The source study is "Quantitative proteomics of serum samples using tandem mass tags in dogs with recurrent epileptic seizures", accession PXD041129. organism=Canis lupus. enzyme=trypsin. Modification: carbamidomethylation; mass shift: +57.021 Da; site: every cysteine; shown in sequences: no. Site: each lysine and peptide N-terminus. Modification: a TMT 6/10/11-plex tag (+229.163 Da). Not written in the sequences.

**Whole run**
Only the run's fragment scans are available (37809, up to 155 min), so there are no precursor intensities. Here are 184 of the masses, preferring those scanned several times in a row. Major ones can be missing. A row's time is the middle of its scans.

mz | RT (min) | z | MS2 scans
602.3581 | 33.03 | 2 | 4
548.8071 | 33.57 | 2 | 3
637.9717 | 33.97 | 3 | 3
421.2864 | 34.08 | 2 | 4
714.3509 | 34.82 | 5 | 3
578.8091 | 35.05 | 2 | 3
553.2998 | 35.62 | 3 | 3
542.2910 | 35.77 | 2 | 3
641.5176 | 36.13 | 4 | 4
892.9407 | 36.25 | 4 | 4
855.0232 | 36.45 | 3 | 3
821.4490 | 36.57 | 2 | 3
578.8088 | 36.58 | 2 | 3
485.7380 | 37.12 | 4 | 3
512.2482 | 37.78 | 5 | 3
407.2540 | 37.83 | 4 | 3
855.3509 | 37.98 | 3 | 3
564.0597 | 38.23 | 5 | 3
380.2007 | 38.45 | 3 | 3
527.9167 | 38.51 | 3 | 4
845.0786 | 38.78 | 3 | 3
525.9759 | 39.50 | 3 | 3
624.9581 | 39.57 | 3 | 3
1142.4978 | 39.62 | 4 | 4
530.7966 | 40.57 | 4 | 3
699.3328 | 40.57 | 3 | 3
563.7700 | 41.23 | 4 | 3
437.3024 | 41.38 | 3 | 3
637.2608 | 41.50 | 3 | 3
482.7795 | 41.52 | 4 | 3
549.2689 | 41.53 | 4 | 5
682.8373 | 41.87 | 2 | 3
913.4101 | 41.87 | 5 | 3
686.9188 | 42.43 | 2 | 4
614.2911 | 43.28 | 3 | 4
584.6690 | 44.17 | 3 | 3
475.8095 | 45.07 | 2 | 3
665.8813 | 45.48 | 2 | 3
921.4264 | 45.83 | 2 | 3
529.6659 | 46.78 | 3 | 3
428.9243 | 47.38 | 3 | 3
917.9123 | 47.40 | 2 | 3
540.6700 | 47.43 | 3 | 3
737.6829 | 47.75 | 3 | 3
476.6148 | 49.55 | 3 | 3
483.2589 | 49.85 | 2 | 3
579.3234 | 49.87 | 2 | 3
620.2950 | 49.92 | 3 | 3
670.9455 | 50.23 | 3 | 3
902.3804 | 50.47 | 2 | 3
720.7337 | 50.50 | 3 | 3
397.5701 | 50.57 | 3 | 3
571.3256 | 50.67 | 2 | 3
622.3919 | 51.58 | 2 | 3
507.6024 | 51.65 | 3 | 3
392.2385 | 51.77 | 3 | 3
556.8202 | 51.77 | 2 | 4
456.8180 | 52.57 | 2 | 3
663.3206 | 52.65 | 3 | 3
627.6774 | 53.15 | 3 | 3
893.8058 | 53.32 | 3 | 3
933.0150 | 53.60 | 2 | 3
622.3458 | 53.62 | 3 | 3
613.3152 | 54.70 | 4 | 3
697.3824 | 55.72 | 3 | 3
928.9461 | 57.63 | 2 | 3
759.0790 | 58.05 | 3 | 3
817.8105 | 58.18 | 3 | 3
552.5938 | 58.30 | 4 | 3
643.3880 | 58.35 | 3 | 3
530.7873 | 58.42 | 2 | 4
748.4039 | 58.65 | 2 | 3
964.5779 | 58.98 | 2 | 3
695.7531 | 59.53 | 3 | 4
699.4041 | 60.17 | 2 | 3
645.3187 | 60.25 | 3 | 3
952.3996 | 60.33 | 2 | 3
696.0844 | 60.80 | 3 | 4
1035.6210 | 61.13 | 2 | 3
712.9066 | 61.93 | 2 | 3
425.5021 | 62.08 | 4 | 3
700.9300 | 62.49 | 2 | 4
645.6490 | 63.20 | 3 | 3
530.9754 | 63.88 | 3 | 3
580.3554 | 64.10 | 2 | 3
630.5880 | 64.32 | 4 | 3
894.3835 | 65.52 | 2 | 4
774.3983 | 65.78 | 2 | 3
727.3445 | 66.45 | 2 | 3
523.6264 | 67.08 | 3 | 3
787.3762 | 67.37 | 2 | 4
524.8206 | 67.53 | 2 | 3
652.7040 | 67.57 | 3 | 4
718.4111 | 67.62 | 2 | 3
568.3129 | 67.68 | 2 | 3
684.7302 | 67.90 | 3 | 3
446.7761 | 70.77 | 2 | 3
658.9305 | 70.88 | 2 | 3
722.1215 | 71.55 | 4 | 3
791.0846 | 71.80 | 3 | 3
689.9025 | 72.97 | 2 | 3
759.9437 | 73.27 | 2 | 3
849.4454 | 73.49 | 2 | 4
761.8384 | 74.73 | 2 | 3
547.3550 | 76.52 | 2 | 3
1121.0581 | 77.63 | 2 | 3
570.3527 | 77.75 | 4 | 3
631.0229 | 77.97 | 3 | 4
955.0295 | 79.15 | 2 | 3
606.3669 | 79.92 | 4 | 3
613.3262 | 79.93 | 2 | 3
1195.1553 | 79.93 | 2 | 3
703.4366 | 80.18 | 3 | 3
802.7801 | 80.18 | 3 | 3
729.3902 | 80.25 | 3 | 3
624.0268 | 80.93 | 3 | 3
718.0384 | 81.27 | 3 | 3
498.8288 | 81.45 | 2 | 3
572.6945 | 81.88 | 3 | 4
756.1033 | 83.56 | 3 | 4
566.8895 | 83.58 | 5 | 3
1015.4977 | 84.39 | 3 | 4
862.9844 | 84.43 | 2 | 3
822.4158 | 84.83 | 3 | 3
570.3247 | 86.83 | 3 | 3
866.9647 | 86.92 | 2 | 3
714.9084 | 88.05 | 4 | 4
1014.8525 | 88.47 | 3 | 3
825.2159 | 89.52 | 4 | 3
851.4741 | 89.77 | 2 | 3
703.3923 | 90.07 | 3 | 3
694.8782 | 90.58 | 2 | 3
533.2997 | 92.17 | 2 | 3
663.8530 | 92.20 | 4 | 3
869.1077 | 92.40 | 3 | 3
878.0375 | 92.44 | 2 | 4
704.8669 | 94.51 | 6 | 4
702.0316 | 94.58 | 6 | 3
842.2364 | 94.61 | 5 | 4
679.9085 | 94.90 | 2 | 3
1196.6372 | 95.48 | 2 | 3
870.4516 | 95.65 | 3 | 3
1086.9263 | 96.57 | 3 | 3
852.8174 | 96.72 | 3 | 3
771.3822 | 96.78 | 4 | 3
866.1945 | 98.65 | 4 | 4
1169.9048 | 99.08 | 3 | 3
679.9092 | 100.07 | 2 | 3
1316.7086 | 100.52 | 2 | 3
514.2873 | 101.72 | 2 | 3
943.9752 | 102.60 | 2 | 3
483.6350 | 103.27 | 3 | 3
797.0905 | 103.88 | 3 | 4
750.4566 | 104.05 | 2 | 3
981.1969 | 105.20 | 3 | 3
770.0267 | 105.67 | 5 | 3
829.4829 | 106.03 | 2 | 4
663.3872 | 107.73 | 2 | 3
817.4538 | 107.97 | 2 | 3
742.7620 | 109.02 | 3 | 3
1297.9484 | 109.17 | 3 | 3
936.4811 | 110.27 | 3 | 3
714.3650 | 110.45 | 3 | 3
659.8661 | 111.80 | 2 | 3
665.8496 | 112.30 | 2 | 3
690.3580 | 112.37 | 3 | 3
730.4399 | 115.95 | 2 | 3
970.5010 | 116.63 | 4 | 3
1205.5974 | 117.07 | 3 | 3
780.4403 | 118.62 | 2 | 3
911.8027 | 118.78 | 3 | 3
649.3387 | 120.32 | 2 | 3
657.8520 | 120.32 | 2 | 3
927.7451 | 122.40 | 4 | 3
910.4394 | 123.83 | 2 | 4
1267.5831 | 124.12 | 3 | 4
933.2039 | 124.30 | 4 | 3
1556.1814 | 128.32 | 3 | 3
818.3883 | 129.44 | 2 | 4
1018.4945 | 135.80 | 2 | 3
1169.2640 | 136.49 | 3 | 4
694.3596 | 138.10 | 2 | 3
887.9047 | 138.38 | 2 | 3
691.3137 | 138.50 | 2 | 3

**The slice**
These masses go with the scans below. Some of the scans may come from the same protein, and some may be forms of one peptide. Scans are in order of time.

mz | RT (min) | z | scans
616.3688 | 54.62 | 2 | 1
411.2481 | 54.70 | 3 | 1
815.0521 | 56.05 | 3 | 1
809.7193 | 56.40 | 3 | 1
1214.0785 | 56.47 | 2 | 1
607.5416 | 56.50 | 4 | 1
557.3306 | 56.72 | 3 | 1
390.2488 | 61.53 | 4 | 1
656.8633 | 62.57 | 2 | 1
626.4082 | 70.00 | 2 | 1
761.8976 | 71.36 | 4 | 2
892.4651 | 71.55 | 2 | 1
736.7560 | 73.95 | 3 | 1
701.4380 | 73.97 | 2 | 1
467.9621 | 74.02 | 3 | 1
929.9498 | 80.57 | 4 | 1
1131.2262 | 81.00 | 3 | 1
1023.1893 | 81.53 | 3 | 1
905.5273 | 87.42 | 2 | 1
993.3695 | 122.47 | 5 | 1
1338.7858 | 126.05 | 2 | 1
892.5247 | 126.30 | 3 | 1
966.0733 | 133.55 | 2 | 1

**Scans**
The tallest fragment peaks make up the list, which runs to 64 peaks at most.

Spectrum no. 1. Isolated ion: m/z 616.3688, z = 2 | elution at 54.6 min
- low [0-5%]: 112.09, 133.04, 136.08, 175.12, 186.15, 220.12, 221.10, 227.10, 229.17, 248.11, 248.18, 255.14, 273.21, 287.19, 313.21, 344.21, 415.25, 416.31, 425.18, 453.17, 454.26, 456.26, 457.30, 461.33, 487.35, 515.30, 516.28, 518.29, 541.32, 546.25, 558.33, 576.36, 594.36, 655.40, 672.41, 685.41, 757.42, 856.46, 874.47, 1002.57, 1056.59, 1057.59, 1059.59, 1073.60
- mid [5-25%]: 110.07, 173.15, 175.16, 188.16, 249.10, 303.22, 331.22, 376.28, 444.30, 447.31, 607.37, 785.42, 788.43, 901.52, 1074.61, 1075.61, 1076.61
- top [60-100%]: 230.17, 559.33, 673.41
Rank 1: TLDPEAK (high, 99%)
Peak assignments:
internal PE	227.10
cleaved tag	230.17
a1	303.22
b1	331.22
y1	376.28
a2	416.31
b2	444.30
y2	447.31
b3-18	541.32
b3	559.33
y3	576.36
precursor-18^2	607.37
y4-18	655.40
y4	673.41
b5	785.42
y5	788.43
b6	856.46
y6	901.52

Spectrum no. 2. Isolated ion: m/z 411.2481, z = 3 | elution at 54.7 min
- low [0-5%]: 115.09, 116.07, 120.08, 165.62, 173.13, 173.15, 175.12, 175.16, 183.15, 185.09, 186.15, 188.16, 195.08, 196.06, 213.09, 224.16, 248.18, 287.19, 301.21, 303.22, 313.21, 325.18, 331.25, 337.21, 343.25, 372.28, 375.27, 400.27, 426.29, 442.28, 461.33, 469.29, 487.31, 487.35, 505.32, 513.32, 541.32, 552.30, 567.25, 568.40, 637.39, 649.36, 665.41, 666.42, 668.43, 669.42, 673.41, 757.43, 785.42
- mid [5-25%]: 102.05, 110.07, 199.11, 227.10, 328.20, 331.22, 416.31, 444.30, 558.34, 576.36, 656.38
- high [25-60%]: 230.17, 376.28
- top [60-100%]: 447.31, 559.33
The same neutral mass as scan 1, at another charge and at about the same time. Recurring here: scan 1's b1, b2, b3, b5, y1, y2, y3 and y4.
Rank 1: TLDPEAK (high, 99%)
Peak assignments:
immonium E	102.05
internal DP-28	185.09
internal PE-28	199.11
internal DP	213.09
y2^2	224.16
internal PE	227.10
cleaved tag	230.17
a1	303.22
y4-18^2	328.20
b1	331.22
y4^2	337.21
y1	376.28
a2	416.31
b2-18	426.29
b2	444.30
y2	447.31
b3-18	541.32
y3-18	558.34
b3	559.33
y3	576.36
b4	656.38
y4	673.41
a5	757.43
b5	785.42

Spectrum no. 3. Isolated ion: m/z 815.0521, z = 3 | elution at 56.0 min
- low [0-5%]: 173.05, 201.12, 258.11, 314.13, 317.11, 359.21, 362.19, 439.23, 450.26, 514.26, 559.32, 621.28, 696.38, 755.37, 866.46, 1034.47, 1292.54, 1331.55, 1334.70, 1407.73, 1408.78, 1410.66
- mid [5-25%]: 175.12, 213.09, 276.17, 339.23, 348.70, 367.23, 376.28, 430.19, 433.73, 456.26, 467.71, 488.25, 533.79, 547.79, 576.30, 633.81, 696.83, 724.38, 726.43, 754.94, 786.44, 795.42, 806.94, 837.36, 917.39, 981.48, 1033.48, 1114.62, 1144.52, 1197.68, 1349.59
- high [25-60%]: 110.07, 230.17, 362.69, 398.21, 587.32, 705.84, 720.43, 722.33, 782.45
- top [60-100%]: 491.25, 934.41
Rank 1: not identified

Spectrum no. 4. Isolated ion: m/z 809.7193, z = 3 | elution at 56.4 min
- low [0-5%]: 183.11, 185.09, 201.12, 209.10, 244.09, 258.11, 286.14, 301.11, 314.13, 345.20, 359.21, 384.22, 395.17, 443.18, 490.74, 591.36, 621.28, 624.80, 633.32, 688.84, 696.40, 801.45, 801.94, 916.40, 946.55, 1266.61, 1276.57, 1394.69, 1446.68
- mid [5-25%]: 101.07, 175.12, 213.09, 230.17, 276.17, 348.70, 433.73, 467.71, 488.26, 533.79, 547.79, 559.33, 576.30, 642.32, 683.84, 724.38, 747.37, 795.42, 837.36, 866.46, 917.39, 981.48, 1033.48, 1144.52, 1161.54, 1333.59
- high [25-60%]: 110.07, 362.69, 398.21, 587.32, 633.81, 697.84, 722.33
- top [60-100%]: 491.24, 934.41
Rank 1: EEVHAADLGDQVPDTESETR (high, 99%)
Peak assignments:
immonium Q	101.07
immonium H	110.07
y1	175.12
internal PD-28	185.09
internal HA	209.10
internal PD	213.09
cleaved tag	230.17
internal DQ	244.09
internal AAD	258.11
y2	276.17
internal DLG	286.14
internal GDQ	301.11
internal PDT	314.13
b1	359.21
b4^2	362.69
internal HAAD	395.17
b5^2	398.21
b6^2	433.73
internal PDTE	443.18
y8^2	467.71
b2	488.26
b7^2	491.24
b8^2	547.79
a3	559.33
b9^2	576.30
b3	587.32
y5	621.28
b10-18^2	624.80
b10^2	633.81
b11-18^2	688.84
b11^2	697.84
y6	722.33
b4	724.38
b12^2	747.37
b5	795.42
y7	837.36
b6	866.46
y8-18	916.40
y8-17	917.39
y8	934.41
b7	981.48
y9	1033.48
y10-17	1144.52
y10	1161.54
b10	1266.61
y11	1276.57
y12	1333.59
y13	1446.68

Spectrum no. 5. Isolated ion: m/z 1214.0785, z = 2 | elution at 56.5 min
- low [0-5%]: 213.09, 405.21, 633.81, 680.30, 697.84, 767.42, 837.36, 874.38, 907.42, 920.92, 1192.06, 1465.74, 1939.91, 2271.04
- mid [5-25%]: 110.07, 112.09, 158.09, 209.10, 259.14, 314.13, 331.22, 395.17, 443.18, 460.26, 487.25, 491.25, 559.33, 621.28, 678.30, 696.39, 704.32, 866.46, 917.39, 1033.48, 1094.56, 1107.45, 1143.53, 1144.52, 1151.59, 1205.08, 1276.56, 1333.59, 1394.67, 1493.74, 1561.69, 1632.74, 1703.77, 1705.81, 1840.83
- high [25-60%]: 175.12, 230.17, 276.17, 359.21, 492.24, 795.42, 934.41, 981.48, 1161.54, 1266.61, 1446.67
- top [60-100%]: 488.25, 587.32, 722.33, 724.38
The same neutral mass as scan 4, in a different charge state and at about the same time. Shared peaks include that scan's y6, y7, y8, y9, y10, y11, y12 and y13.
Rank 1: EEVHAADLGDQVPDTESETR (high, 99%)
Peak assignments:
immonium H	110.07
immonium R-17	112.09
y1-17	158.09
y1	175.12
internal HA	209.10
internal PD	213.09
cleaved tag	230.17
y2-17	259.14
y2	276.17
internal PDT	314.13
a1	331.22
b1	359.21
internal HAAD	395.17
y3	405.21
internal PDTE	443.18
a2	460.26
b2	488.25
y4	492.24
a3	559.33
b3	587.32
y5	621.28
b10^2	633.81
a4	696.39
b11^2	697.84
y6-18	704.32
y6	722.33
b4	724.38
a5	767.42
b5	795.42
y7	837.36
b6	866.46
y8-17	917.39
y17^2	920.92
y8	934.41
b7	981.48
y9	1033.48
b8	1094.56
y10-18	1143.53
y10-17	1144.52
b9	1151.59
y10	1161.54
precursor-18^2	1205.08
b10	1266.61
y11	1276.56
y12	1333.59
b11	1394.67
y13	1446.67
a12	1465.74
b12	1493.74
y14	1561.69
y15	1632.74
y16	1703.77
b14	1705.81
y17	1840.83
y18	1939.91

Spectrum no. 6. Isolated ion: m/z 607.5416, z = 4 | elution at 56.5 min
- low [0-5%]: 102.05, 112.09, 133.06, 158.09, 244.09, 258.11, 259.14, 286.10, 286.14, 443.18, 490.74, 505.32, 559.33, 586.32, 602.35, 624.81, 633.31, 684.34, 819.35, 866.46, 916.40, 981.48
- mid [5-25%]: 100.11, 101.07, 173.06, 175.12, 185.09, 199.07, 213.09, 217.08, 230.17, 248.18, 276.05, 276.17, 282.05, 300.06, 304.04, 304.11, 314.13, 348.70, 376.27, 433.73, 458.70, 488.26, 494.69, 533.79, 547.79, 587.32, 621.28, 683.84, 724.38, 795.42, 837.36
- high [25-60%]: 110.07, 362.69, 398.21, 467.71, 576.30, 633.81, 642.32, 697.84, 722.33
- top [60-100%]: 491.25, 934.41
The same neutral mass as scan 4, at another charge and at about the same time. Shared peaks include that scan's b11^2, y1, y2, y5, y6, y7, y8 and y8^2.
Rank 1: EEVHAADLGDQVPDTESETR (high, 99%)
Peak assignments:
immonium Q	101.07
immonium E	102.05
immonium H	110.07
immonium R-17	112.09
y1-17	158.09
internal GD	173.06
y1	175.12
internal PD-28	185.09
internal DT-18	199.07
internal PD	213.09
internal DT	217.08
cleaved tag	230.17
internal DQ	244.09
internal AAD	258.11
y2-17	259.14
y2	276.17
internal DLG	286.14
internal PDT	314.13
b4^2	362.69
b5^2	398.21
b6^2	433.73
internal PDTE	443.18
y8-18^2	458.70
y8^2	467.71
b2	488.26
b7^2	491.25
b8^2	547.79
a3	559.33
b9^2	576.30
b3	587.32
y5	621.28
b10-18^2	624.81
b10^2	633.81
b11^2	697.84
y6	722.33
b4	724.38
b5	795.42
y7-18	819.35
y7	837.36
b6	866.46
y8-18	916.40
y8	934.41
b7	981.48

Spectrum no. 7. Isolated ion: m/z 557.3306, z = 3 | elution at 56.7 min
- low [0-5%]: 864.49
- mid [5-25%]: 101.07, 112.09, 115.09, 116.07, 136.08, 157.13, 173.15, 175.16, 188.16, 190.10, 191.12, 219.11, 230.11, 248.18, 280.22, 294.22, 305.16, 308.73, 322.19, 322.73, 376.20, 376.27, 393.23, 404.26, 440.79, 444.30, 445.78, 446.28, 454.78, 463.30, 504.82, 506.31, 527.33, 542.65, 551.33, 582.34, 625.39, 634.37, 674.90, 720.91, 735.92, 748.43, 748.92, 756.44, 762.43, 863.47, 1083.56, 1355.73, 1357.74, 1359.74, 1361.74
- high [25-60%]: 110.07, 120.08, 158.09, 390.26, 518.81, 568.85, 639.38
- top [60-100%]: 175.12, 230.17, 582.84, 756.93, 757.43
Rank 1: KGYTQQLAFR (high, 99%)
Peak assignments:
immonium Q	101.07
immonium R-17	112.09
immonium F	120.08
immonium Y	136.08
y1-17	158.09
y1	175.12
internal AF-28	191.12
internal AF	219.11
internal TQ	230.11
cleaved tag	230.17
b1^2	294.22
y2-17	305.16
y2	322.19
b2^2	322.73
y3-17	376.20
y3	393.23
b3^2	404.26
b4-18^2	445.78
b4-18^2 iso1	446.28
b4^2	454.78
y4	506.31
b5^2	518.81
precursor-18^3	551.33
b6^2	582.84
y5	634.37
b7^2	639.38
b8^2	674.90
b9^2	748.43
y6	762.43
y7	863.47
y9	1083.56

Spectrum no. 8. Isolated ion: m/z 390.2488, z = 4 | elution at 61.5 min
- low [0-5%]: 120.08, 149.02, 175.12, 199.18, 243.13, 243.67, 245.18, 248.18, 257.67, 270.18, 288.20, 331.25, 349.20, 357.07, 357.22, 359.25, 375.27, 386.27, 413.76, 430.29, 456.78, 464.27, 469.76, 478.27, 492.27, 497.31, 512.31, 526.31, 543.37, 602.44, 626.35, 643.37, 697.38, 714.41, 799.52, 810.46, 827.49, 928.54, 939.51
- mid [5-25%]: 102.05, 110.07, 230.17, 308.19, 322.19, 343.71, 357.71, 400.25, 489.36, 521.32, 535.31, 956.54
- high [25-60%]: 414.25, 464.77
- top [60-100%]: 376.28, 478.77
Rank 1: RQEALELIK (high, 99%)
Peak assignments:
immonium E	102.05
cleaved tag	230.17
internal LE	243.13
y2^2	245.18
b2^2	257.67
b3^2	322.19
b4-17^2	349.20
b4^2	357.71
y1-17	359.25
y1	376.28
b5^2	414.25
b6-18^2	469.76
b6^2	478.77
y2	489.36
b2-17	497.31
b7-18^2	526.31
b7^2	535.31
y3	602.44
b3-17	626.35
b3	643.37
b4-17	697.38
b4	714.41
b5-17	810.46
b5	827.49
a6	928.54
b6-17	939.51
b6	956.54

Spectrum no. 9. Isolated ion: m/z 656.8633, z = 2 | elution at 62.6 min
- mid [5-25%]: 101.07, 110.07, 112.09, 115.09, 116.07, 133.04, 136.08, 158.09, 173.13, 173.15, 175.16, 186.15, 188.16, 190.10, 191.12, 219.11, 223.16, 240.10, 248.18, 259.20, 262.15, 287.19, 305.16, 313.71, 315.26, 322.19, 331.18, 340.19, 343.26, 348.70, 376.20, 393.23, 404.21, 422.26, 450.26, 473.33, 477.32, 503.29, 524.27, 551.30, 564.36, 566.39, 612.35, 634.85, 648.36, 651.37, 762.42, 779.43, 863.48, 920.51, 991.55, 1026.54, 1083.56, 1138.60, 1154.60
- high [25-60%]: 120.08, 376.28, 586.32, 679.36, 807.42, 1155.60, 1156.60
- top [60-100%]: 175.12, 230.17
Against scan 7, the neutral mass is about 357.26 Da lighter. The peaks in common include scan 7's y1, y2, y3, y6 and y7.
Rank 1: GYTQQLAFR (high, 99%)
Peak assignments:
immonium Q	101.07
immonium R-17	112.09
immonium F	120.08
immonium Y	136.08
y1-17	158.09
y1	175.12
internal AF-28	191.12
internal AF	219.11
cleaved tag	230.17
a1	259.20
b1	287.19
y2-17	305.16
y2	322.19
y3	393.23
a2	422.26
b2	450.26
b3	551.30
precursor-17^2	648.36
b4	679.36
y6	762.42
a5	779.43
b5	807.42
y7	863.48
b6	920.51
b7	991.55
y8	1026.54

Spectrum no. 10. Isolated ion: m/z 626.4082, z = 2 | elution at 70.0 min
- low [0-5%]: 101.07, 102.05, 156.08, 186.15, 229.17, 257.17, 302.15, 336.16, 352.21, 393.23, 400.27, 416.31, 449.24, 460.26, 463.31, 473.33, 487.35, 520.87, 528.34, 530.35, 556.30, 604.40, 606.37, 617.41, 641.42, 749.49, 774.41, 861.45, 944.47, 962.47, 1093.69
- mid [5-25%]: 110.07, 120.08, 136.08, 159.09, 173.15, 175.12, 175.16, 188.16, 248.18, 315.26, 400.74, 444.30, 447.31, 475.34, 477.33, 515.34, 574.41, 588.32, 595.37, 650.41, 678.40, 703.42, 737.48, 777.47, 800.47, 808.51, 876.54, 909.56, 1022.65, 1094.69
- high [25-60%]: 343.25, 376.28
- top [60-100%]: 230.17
Rank 1: LTAYVVK (high, 99%)
Peak assignments:
immonium Y	136.08
cleaved tag	230.17
a1	315.26
internal TAY	336.16
b1	343.25
y1	376.28
a2	416.31
b2	444.30
y2	475.34
a3	487.35
b3	515.34
y3	574.41
precursor-18^2	617.41
a4	650.41
b4	678.40
y4	737.48
b5	777.47
y5	808.51
b6	876.54
y6	909.56

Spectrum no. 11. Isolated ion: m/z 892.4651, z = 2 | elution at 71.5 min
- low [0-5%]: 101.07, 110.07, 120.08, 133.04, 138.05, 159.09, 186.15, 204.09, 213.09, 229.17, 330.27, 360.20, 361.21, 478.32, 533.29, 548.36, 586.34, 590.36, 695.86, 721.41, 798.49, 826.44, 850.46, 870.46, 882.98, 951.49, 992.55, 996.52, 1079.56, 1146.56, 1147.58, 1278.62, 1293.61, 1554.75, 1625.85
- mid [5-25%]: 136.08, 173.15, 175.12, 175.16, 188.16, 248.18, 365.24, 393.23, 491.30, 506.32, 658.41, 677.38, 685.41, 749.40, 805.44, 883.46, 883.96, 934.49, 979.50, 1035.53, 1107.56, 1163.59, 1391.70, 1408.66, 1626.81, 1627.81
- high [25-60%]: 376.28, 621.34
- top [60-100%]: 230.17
Rank 1: YLDQTEQWDK (high, 99%)
Peak assignments:
immonium Q	101.07
immonium Y	136.08
immonium W	159.09
cleaved tag	230.17
a1	365.24
y1	376.28
b1	393.23
a2	478.32
y2	491.30
b2	506.32
b3	621.34
y3	677.38
a4	721.41
b4	749.40
y4	805.44
b5	850.46
precursor-18^2	883.46
precursor-17^2	883.96
y5	934.49
a6	951.49
b6	979.50
y6	1035.53
a7	1079.56
b7	1107.56
y7-17	1146.56
y7	1163.59
y8	1278.62
y9	1391.70
b9	1408.66

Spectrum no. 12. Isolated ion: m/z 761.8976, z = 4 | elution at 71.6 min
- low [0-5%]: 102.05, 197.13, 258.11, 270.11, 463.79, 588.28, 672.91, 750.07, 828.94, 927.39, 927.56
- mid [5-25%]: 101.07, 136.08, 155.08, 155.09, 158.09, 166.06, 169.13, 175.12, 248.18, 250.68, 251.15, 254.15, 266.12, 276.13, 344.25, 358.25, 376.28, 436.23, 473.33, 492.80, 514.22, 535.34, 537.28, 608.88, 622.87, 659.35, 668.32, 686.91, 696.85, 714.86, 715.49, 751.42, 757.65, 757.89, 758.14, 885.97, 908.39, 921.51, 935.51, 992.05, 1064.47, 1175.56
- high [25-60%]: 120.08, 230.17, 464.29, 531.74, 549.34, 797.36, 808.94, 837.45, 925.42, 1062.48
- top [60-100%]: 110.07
Rank 1: QKPDGIFQEDGPVIHQEMTGGFR (high, 99%)
Peak assignments:
immonium Q	101.07
immonium E	102.05
immonium H	110.07
immonium F	120.08
internal GP	155.08
y1-17	158.09
internal PV-28	169.13
y1	175.12
internal PV	197.13
cleaved tag	230.17
internal IH	251.15
internal GPV	254.15
internal QE	258.11
internal HQ	266.12
internal PDG	270.11
internal FQ	276.13
b2^2	358.25
y4	436.23
b4^2	464.29
b5^2	492.80
y9^2	531.74
y5	537.28
b6^2	549.34
y10^2	588.28
b7^2	622.87
y6	668.32
b8^2	686.91
y13^2	714.86
b2	715.49
b16^3	750.07
b9^2	751.42
y7	797.36
b10^2	808.94
b11-17^2	828.94
b11^2	837.45
b12^2	885.97
y8-17	908.39
y8	925.42
b4	927.56
b13^2	935.51
b14^2	992.05
y9	1062.48
y10	1175.56

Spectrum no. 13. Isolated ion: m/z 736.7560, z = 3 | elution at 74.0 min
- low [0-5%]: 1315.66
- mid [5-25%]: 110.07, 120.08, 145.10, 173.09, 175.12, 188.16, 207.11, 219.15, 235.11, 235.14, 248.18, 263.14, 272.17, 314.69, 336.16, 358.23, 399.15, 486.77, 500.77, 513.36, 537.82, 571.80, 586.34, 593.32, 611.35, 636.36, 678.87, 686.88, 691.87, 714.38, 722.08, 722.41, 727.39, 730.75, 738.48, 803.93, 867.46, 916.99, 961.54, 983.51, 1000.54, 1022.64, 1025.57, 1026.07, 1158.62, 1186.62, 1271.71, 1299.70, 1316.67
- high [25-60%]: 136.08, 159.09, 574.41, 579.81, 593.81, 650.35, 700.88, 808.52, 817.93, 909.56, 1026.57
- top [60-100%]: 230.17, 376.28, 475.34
Compared with scan 10, the neutral mass is about 956.44 Da heavier. Recurring here: that scan's y1, y2, y3, y5 and y6. Moved by the same mass: that scan's b1 to 1299.70 (b9 here).
Rank 1: QNRPSSTWLTAYVVK (high, 99%)
Peak assignments:
immonium Y	136.08
internal TA-28	145.10
immonium W	159.09
internal TA	173.09
internal AY-28	207.11
cleaved tag	230.17
internal AY	235.11
internal YV-28	235.14
internal YV	263.14
b3^2	314.69
internal TAY	336.16
b1	358.23
y1	376.28
y2	475.34
b7^2	500.77
y3	574.41
b8^2	593.81
b3-17	611.35
b9^2	650.35
b10-18^2	691.87
b10^2	700.88
b11-18^2	727.39
precursor-18^3	730.75
y5	808.52
b12^2	817.93
b13^2	867.46
y6	909.56
b14^2	916.99
b7-17	983.51
b7	1000.54
y7	1022.64
a8	1158.62
b8	1186.62
a9	1271.71
b9	1299.70

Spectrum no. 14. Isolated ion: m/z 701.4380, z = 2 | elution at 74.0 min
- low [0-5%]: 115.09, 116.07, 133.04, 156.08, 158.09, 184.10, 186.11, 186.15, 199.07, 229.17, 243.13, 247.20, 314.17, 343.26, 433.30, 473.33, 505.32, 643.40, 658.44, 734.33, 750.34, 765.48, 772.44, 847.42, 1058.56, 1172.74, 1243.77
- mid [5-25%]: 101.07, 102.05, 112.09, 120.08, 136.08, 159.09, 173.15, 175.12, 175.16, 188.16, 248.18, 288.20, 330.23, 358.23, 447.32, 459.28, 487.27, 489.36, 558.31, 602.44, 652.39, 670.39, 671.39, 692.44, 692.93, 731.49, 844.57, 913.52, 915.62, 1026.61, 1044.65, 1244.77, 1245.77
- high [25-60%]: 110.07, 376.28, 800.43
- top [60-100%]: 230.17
Against scan 8, the neutral mass is about 156.10 Da lighter. Recurring here: scan 8's y1, y2 and y3. Shifted by that mass: scan 8's b3 to 487.27 (b2 here), b4 to 558.31 (b3 here), b5 to 671.39 (b4 here), b6 to 800.43 (b5 here).
Rank 1: QEALELIK (high, 99%)
Peak assignments:
immonium Q	101.07
immonium E	102.05
cleaved tag	230.17
internal LE	243.13
internal EAL	314.17
a1	330.23
b1	358.23
y1	376.28
a2	459.28
b2	487.27
y2	489.36
b3	558.31
y3	602.44
a4	643.40
b4	671.39
precursor-17^2	692.93
y4	731.49
a5	772.44
b5	800.43
y5	844.57
b6	913.52
y6	915.62
b7	1026.61
y7	1044.65

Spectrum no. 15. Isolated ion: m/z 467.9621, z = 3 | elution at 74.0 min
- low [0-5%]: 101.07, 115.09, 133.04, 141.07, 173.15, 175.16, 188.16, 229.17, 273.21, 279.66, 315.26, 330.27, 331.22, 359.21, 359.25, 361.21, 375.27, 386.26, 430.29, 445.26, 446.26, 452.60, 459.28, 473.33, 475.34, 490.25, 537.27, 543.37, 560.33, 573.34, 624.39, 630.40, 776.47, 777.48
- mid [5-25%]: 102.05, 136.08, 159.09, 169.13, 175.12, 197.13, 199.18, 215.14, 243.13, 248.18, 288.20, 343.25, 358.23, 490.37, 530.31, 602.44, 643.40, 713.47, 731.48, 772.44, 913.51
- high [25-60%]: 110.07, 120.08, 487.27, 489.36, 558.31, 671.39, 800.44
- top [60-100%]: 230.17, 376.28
The same neutral mass as scan 14, at another charge and at about the same time. Recurring here: that scan's b3, b4, b5, b6, y1, y2, y3 and y4.
Rank 1: QEALELIK (high, 99%)
Peak assignments:
immonium Q	101.07
immonium E	102.05
internal LE-28	215.14
cleaved tag	230.17
internal LE	243.13
b1	358.23
y1-17	359.25
y1	376.28
a2	459.28
b2	487.27
y2	489.36
a3	530.31
b3	558.31
y3	602.44
a4	643.40
b4	671.39
y4-18	713.47
y4	731.48
a5	772.44
b5	800.44
b6	913.51

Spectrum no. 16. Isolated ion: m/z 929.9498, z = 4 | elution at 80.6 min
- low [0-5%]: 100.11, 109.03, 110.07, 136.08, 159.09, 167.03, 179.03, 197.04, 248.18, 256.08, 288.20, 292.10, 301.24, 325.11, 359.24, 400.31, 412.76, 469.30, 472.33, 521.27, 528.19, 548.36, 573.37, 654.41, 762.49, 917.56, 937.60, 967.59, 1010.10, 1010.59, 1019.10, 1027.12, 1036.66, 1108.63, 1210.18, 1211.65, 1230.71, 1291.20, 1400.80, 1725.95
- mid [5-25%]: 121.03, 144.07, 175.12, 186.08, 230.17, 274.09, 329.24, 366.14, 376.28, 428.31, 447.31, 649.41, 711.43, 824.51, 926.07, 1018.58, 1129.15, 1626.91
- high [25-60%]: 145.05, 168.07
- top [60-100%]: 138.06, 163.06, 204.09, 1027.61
Rank 1: VVPEGILVNQTLAIR carrying about 1865 Da of N-glycan of unsettled composition, taking the precursor as the M+1 isotope peak (fairly high, 90%)
Peak assignments:
ox HexNAc fragment	138.06
ox HexNAc fragment	144.07
ox HexNAc-2H2O	168.07
y1	175.12
ox HexNAc-H2O	186.08
ox HexNAc	204.09
cleaved tag	230.17
y2	288.20
a1	301.24
b1	329.24
y3	359.24
ox HexHexNAc	366.14
a2	400.31
b2	428.31
y4	472.33
ox Hex2HexNAc	528.19
y5	573.37
b4	654.41
b5	711.43
b6	824.51
Y0^2	926.07
b7	937.60
b8	1036.66
Y2^2	1129.15
Y3^2	1210.18
Y4^2	1291.20

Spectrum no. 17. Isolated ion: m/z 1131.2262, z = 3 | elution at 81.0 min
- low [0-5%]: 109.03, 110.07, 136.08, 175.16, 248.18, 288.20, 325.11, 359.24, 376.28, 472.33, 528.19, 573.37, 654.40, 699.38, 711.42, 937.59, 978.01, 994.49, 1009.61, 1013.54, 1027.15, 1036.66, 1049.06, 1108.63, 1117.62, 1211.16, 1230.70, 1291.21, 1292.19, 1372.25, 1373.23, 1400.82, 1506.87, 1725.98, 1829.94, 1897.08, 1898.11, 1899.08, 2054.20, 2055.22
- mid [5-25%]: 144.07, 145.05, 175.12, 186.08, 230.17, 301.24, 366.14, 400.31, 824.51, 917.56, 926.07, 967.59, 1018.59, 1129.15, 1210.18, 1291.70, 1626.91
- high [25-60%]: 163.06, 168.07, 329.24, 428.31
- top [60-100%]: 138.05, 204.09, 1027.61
Rank 1: VVPEGILVN[Glycan:HexNAc2Hex7]QTLAIR (fairly high, 90%)
Peak assignments:
ox HexNAc fragment	138.05
ox HexNAc fragment	144.07
ox HexNAc-2H2O	168.07
y1	175.12
ox HexNAc-H2O	186.08
ox HexNAc	204.09
cleaved tag	230.17
y2	288.20
a1	301.24
b1	329.24
y3	359.24
ox HexHexNAc	366.14
a2	400.31
b2	428.31
y4	472.33
ox Hex2HexNAc	528.19
y5	573.37
b4	654.40
b5	711.42
b6	824.51
Y0^2	926.07
b7	937.59
y9-18	1009.61
b8	1036.66
Y2^2	1129.15
Y3^2	1210.18
Y1	2054.20

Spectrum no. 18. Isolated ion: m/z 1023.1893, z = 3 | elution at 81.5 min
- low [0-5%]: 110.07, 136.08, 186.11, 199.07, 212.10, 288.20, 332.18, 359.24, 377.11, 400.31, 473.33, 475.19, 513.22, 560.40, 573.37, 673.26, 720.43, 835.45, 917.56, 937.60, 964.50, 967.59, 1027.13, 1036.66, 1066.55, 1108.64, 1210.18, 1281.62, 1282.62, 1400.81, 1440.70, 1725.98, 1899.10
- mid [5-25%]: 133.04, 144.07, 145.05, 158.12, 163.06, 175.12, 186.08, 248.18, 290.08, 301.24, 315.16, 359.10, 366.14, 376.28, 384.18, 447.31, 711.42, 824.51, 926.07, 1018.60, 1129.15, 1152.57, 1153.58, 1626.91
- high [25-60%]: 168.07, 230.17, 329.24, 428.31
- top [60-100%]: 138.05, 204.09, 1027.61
Rank 1: VVPEGILVN[Glycan:HexNAc2Hex5]QTLAIR (fairly high, 90%)
Peak assignments:
ox HexNAc fragment	138.05
ox HexNAc fragment	144.07
ox HexNAc-2H2O	168.07
y1	175.12
ox HexNAc-H2O	186.08
ox HexNAc	204.09
cleaved tag	230.17
y2	288.20
a1	301.24
b1	329.24
y3	359.24
ox HexHexNAc	366.14
a2	400.31
b2	428.31
y5	573.37
b5	711.42
b6	824.51
Y0^2	926.07
b7	937.60
b8	1036.66
Y2^2	1129.15
Y3^2	1210.18

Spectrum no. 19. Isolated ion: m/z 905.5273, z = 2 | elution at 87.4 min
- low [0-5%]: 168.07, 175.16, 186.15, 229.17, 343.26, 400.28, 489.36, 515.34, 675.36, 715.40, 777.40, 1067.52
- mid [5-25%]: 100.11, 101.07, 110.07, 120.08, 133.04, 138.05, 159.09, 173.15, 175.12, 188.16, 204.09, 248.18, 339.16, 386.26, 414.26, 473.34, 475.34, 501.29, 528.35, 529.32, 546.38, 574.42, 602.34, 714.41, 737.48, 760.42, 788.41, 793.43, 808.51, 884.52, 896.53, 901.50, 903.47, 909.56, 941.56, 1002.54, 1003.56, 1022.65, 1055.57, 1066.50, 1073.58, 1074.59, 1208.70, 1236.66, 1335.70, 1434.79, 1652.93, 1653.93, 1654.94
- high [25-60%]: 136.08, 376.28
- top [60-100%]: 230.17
Relative to scan 13, this peptide measures about 398.21 Da lighter. Recurring here: that scan's y1, y2, y3, y5, y6 and y7. Moved by the same mass: that scan's b7 to 602.34 (b4 here), b8 to 788.41 (b5 here), b9 to 901.50 (b6 here).
Rank 1: PSSTWLTAYVVK (high, 99%)
Peak assignments:
immonium Y	136.08
immonium W	159.09
cleaved tag	230.17
y1	376.28
a2	386.26
b2	414.26
y2	475.34
b3	501.29
y3	574.42
b4	602.34
y4	737.48
a5	760.42
b5	788.41
y5	808.51
precursor-18^2	896.53
b6	901.50
y6	909.56
b7	1002.54
y7	1022.65
b8-18	1055.57
b8	1073.58
b9	1236.66
b10	1335.70
b11	1434.79

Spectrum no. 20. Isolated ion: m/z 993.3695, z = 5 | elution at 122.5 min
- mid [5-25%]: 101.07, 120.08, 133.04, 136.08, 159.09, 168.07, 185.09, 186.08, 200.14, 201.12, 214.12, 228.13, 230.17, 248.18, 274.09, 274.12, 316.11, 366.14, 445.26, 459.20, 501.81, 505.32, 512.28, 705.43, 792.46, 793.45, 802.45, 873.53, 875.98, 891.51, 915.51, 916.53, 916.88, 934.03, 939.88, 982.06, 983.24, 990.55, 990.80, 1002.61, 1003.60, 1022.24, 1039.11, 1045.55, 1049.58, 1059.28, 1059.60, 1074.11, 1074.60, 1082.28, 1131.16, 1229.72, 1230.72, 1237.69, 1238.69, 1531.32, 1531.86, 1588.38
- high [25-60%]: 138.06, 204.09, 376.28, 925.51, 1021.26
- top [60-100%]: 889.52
Rank 1: EAEEKSVSLTAFVLIALKEAEDICIGQVNILPSSIEK picked at isotope +2 (medium, 80%) / EAEEKSVSLTAFVLIALKEAEDICIGQVN[Deamidated]ILPSSIEK picked at isotope +1 (very low, 10%)
Deamidation and a 13C precursor both add about 1 Da.
Peak assignments for the first candidate:
immonium Q	101.07
immonium F	120.08
immonium C(cam)	133.04
internal PS	185.09
internal QV-28	200.14
internal SL	201.12
internal VN	214.12
internal QV	228.13
cleaved tag	230.17
internal IC	274.12
internal AED	316.11
y1	376.28
y6^2	445.26
internal CIGQ	459.20
y7^2	501.81
y2	505.32
y4	705.43
y5	792.46
b11-18^2	793.45
b11^2	802.45
b12^2	875.98
y6	889.52
b13^2	925.51
b20^3	939.88
b14^2	982.06
y7	1002.61
b22^3	1021.26
b16^2	1074.11
y9	1229.72
y9 iso1	1230.72

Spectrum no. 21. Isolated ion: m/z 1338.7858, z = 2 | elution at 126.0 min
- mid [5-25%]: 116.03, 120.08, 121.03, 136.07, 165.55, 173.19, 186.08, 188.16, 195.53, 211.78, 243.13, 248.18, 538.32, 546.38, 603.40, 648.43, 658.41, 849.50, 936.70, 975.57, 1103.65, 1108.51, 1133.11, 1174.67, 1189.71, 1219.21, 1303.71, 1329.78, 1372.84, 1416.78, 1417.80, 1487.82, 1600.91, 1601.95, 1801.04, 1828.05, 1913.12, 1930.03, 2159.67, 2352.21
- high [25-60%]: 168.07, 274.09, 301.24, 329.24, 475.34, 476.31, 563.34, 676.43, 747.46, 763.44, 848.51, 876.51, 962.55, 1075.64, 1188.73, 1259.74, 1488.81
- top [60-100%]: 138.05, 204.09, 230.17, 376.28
Rank 1: VFSLATNLIAIEAQVLCGAVK picked at isotope +1 (high, 99%)
Peak assignments:
immonium F	120.08
cleaved tag	230.17
internal IE	243.13
a1	301.24
b1	329.24
y1	376.28
y2	475.34
b2	476.31
y3	546.38
b3	563.34
y4	603.40
a4	648.43
b4-18	658.41
b4	676.43
b5	747.46
y5	763.44
b6	848.51
y6	876.51
b7	962.55
y7	975.57
b8	1075.64
y8	1103.65
y9	1174.67
b9	1188.73
b10	1259.74
y10	1303.71
precursor-17^2	1329.78
b11	1372.84
y12	1487.82
y12 iso1	1488.81
y13	1600.91
y15	1828.05
b16	1913.12

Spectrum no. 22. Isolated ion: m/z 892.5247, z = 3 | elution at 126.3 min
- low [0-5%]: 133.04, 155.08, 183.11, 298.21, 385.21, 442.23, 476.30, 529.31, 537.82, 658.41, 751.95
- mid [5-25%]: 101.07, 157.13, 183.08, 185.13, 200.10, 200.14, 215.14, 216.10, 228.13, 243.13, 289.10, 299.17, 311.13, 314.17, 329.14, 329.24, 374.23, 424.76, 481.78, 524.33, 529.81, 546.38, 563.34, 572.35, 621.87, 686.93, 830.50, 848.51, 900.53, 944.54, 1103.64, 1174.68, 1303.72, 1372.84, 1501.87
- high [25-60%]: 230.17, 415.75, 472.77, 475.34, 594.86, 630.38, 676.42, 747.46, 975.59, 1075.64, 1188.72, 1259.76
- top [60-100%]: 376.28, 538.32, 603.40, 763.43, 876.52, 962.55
Rank 1: VFSLATNLIAIEAQVLCGAVK (high, 99%)
Peak assignments:
immonium Q	101.07
immonium C(cam)	133.04
internal LA-28	157.13
internal LA	185.13
internal AQ	200.10
internal NL-28	200.14
internal IE-28	215.14
internal TN	216.10
internal NL	228.13
cleaved tag	230.17
internal IE	243.13
internal CGA	289.10
internal LIA	298.21
internal AQV	299.17
internal EAQ-18	311.13
internal AIE	314.17
internal EAQ	329.14
b1	329.24
y1	376.28
internal AIEA	385.21
y2	475.34
y3	546.38
b3	563.34
y4	603.40
b4-18	658.41
b4	676.42
b5	747.46
y5	763.43
b6-18	830.50
b6	848.51
y6	876.52
b7-18	944.54
b7	962.55
y7	975.59
b8	1075.64
y8	1103.64
y9	1174.68
b9	1188.72
b10	1259.76
y10	1303.72
b11	1372.84

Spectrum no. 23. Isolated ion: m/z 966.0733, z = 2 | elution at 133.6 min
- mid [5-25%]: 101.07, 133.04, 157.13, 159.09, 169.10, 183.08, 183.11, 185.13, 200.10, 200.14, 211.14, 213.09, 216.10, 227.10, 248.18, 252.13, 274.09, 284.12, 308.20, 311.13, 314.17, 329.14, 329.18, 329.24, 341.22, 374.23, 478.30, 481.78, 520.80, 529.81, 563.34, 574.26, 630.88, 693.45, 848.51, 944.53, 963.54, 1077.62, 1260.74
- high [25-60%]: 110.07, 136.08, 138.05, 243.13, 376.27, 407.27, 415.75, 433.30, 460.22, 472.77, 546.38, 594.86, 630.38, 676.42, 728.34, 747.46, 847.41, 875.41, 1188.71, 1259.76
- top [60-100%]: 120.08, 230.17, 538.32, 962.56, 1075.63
Against scan 22, the neutral mass is about 744.42 Da lighter. The peaks in common include that scan's b3, b4, b5, b6, b7, b8, b9 and b10.
Rank 1: VFSLATNLIAIEAQVL (high, 99%)
Peak assignments:
immonium Q	101.07
immonium F	120.08
cleaved tag	230.17
internal EAQ-18	311.13
internal AIE	314.17
internal EAQ	329.14
internal TNL	329.18
b1	329.24
y3-18	341.22
b3	563.34
b4	676.42
b5	747.46
b6	848.51
b7-18	944.53
b7	962.56
b8	1075.63
b9	1188.71
b10	1259.76

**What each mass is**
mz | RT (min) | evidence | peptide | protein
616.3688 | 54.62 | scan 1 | TLDPEAK | Complement C3 (A0A8C0NYP3)
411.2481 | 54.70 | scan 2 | TLDPEAK | Complement C3 (A0A8C0NYP3)
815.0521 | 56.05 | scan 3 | unlabelled | -
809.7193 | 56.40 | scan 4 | EEVHAADLGDQVPDTESETR | Complement C3 (A0A8C0NYP3)
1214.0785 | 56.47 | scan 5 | EEVHAADLGDQVPDTESETR | Complement C3 (A0A8C0NYP3)
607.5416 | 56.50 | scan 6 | EEVHAADLGDQVPDTESETR | Complement C3 (A0A8C0NYP3)
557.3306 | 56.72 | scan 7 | KGYTQQLAFR | Complement C3 (A0A8C0NYP3)
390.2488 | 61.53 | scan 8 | RQEALELIK | Complement C3 (A0A8C0NYP3)
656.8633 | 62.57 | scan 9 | GYTQQLAFR | Complement C3 (A0A8C0NYP3)
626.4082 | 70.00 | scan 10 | LTAYVVK | Complement C3 (A0A8C0NYP3)
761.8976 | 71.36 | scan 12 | QKPDGIFQEDGPVIHQEMTGGFR | Complement C3 (A0A8C0NYP3)
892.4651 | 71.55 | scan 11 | YLDQTEQWDK | Complement C3 (A0A8C0NYP3)
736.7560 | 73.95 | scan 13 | QNRPSSTWLTAYVVK | Complement C3 (A0A8C0NYP3)
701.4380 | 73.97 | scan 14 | QEALELIK | Complement C3 (A0A8C0NYP3)
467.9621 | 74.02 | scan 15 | QEALELIK | Complement C3 (A0A8C0NYP3)
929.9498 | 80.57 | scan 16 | VVPEGILVNQTLAIR with an N-glycan of about 1865 Da, composition not settled, taking the precursor as the M+1 isotope peak | Complement C3 (A0A8C0NYP3)
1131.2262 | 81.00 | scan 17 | VVPEGILVN[Glycan:HexNAc2Hex7]QTLAIR | Complement C3 (A0A8C0NYP3)
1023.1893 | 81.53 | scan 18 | VVPEGILVN[Glycan:HexNAc2Hex5]QTLAIR | Complement C3 (A0A8C0NYP3)
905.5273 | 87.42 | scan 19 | PSSTWLTAYVVK | Complement C3 (A0A8C0NYP3)
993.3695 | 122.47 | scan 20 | EAEEKSVSLTAFVLIALKEAEDICIGQVNILPSSIEK picked at isotope +2 (uncertain) | Complement C3 (A0A8C0NYP3)
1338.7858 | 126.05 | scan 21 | VFSLATNLIAIEAQVLCGAVK picked at isotope +1 | Complement C3 (A0A8C0NYP3)
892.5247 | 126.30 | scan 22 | VFSLATNLIAIEAQVLCGAVK | Complement C3 (A0A8C0NYP3)
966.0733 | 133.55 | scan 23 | VFSLATNLIAIEAQVL | Complement C3 (A0A8C0NYP3)

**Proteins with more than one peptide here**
- Scans 1, 2, 4, 5, 6, 7, 8, 9, 10, 11, 12, 13, 14, 15, 16, 17, 18, 19, 20, 21, 22 and 23: 15 peptides of Complement C3 (C3, A0A8C0NYP3). These scans cover residues 981-1002, 1010-1029, 1077-1086, 1092-1110, 1120-1155 and 1162-1221 of its 1713 residues.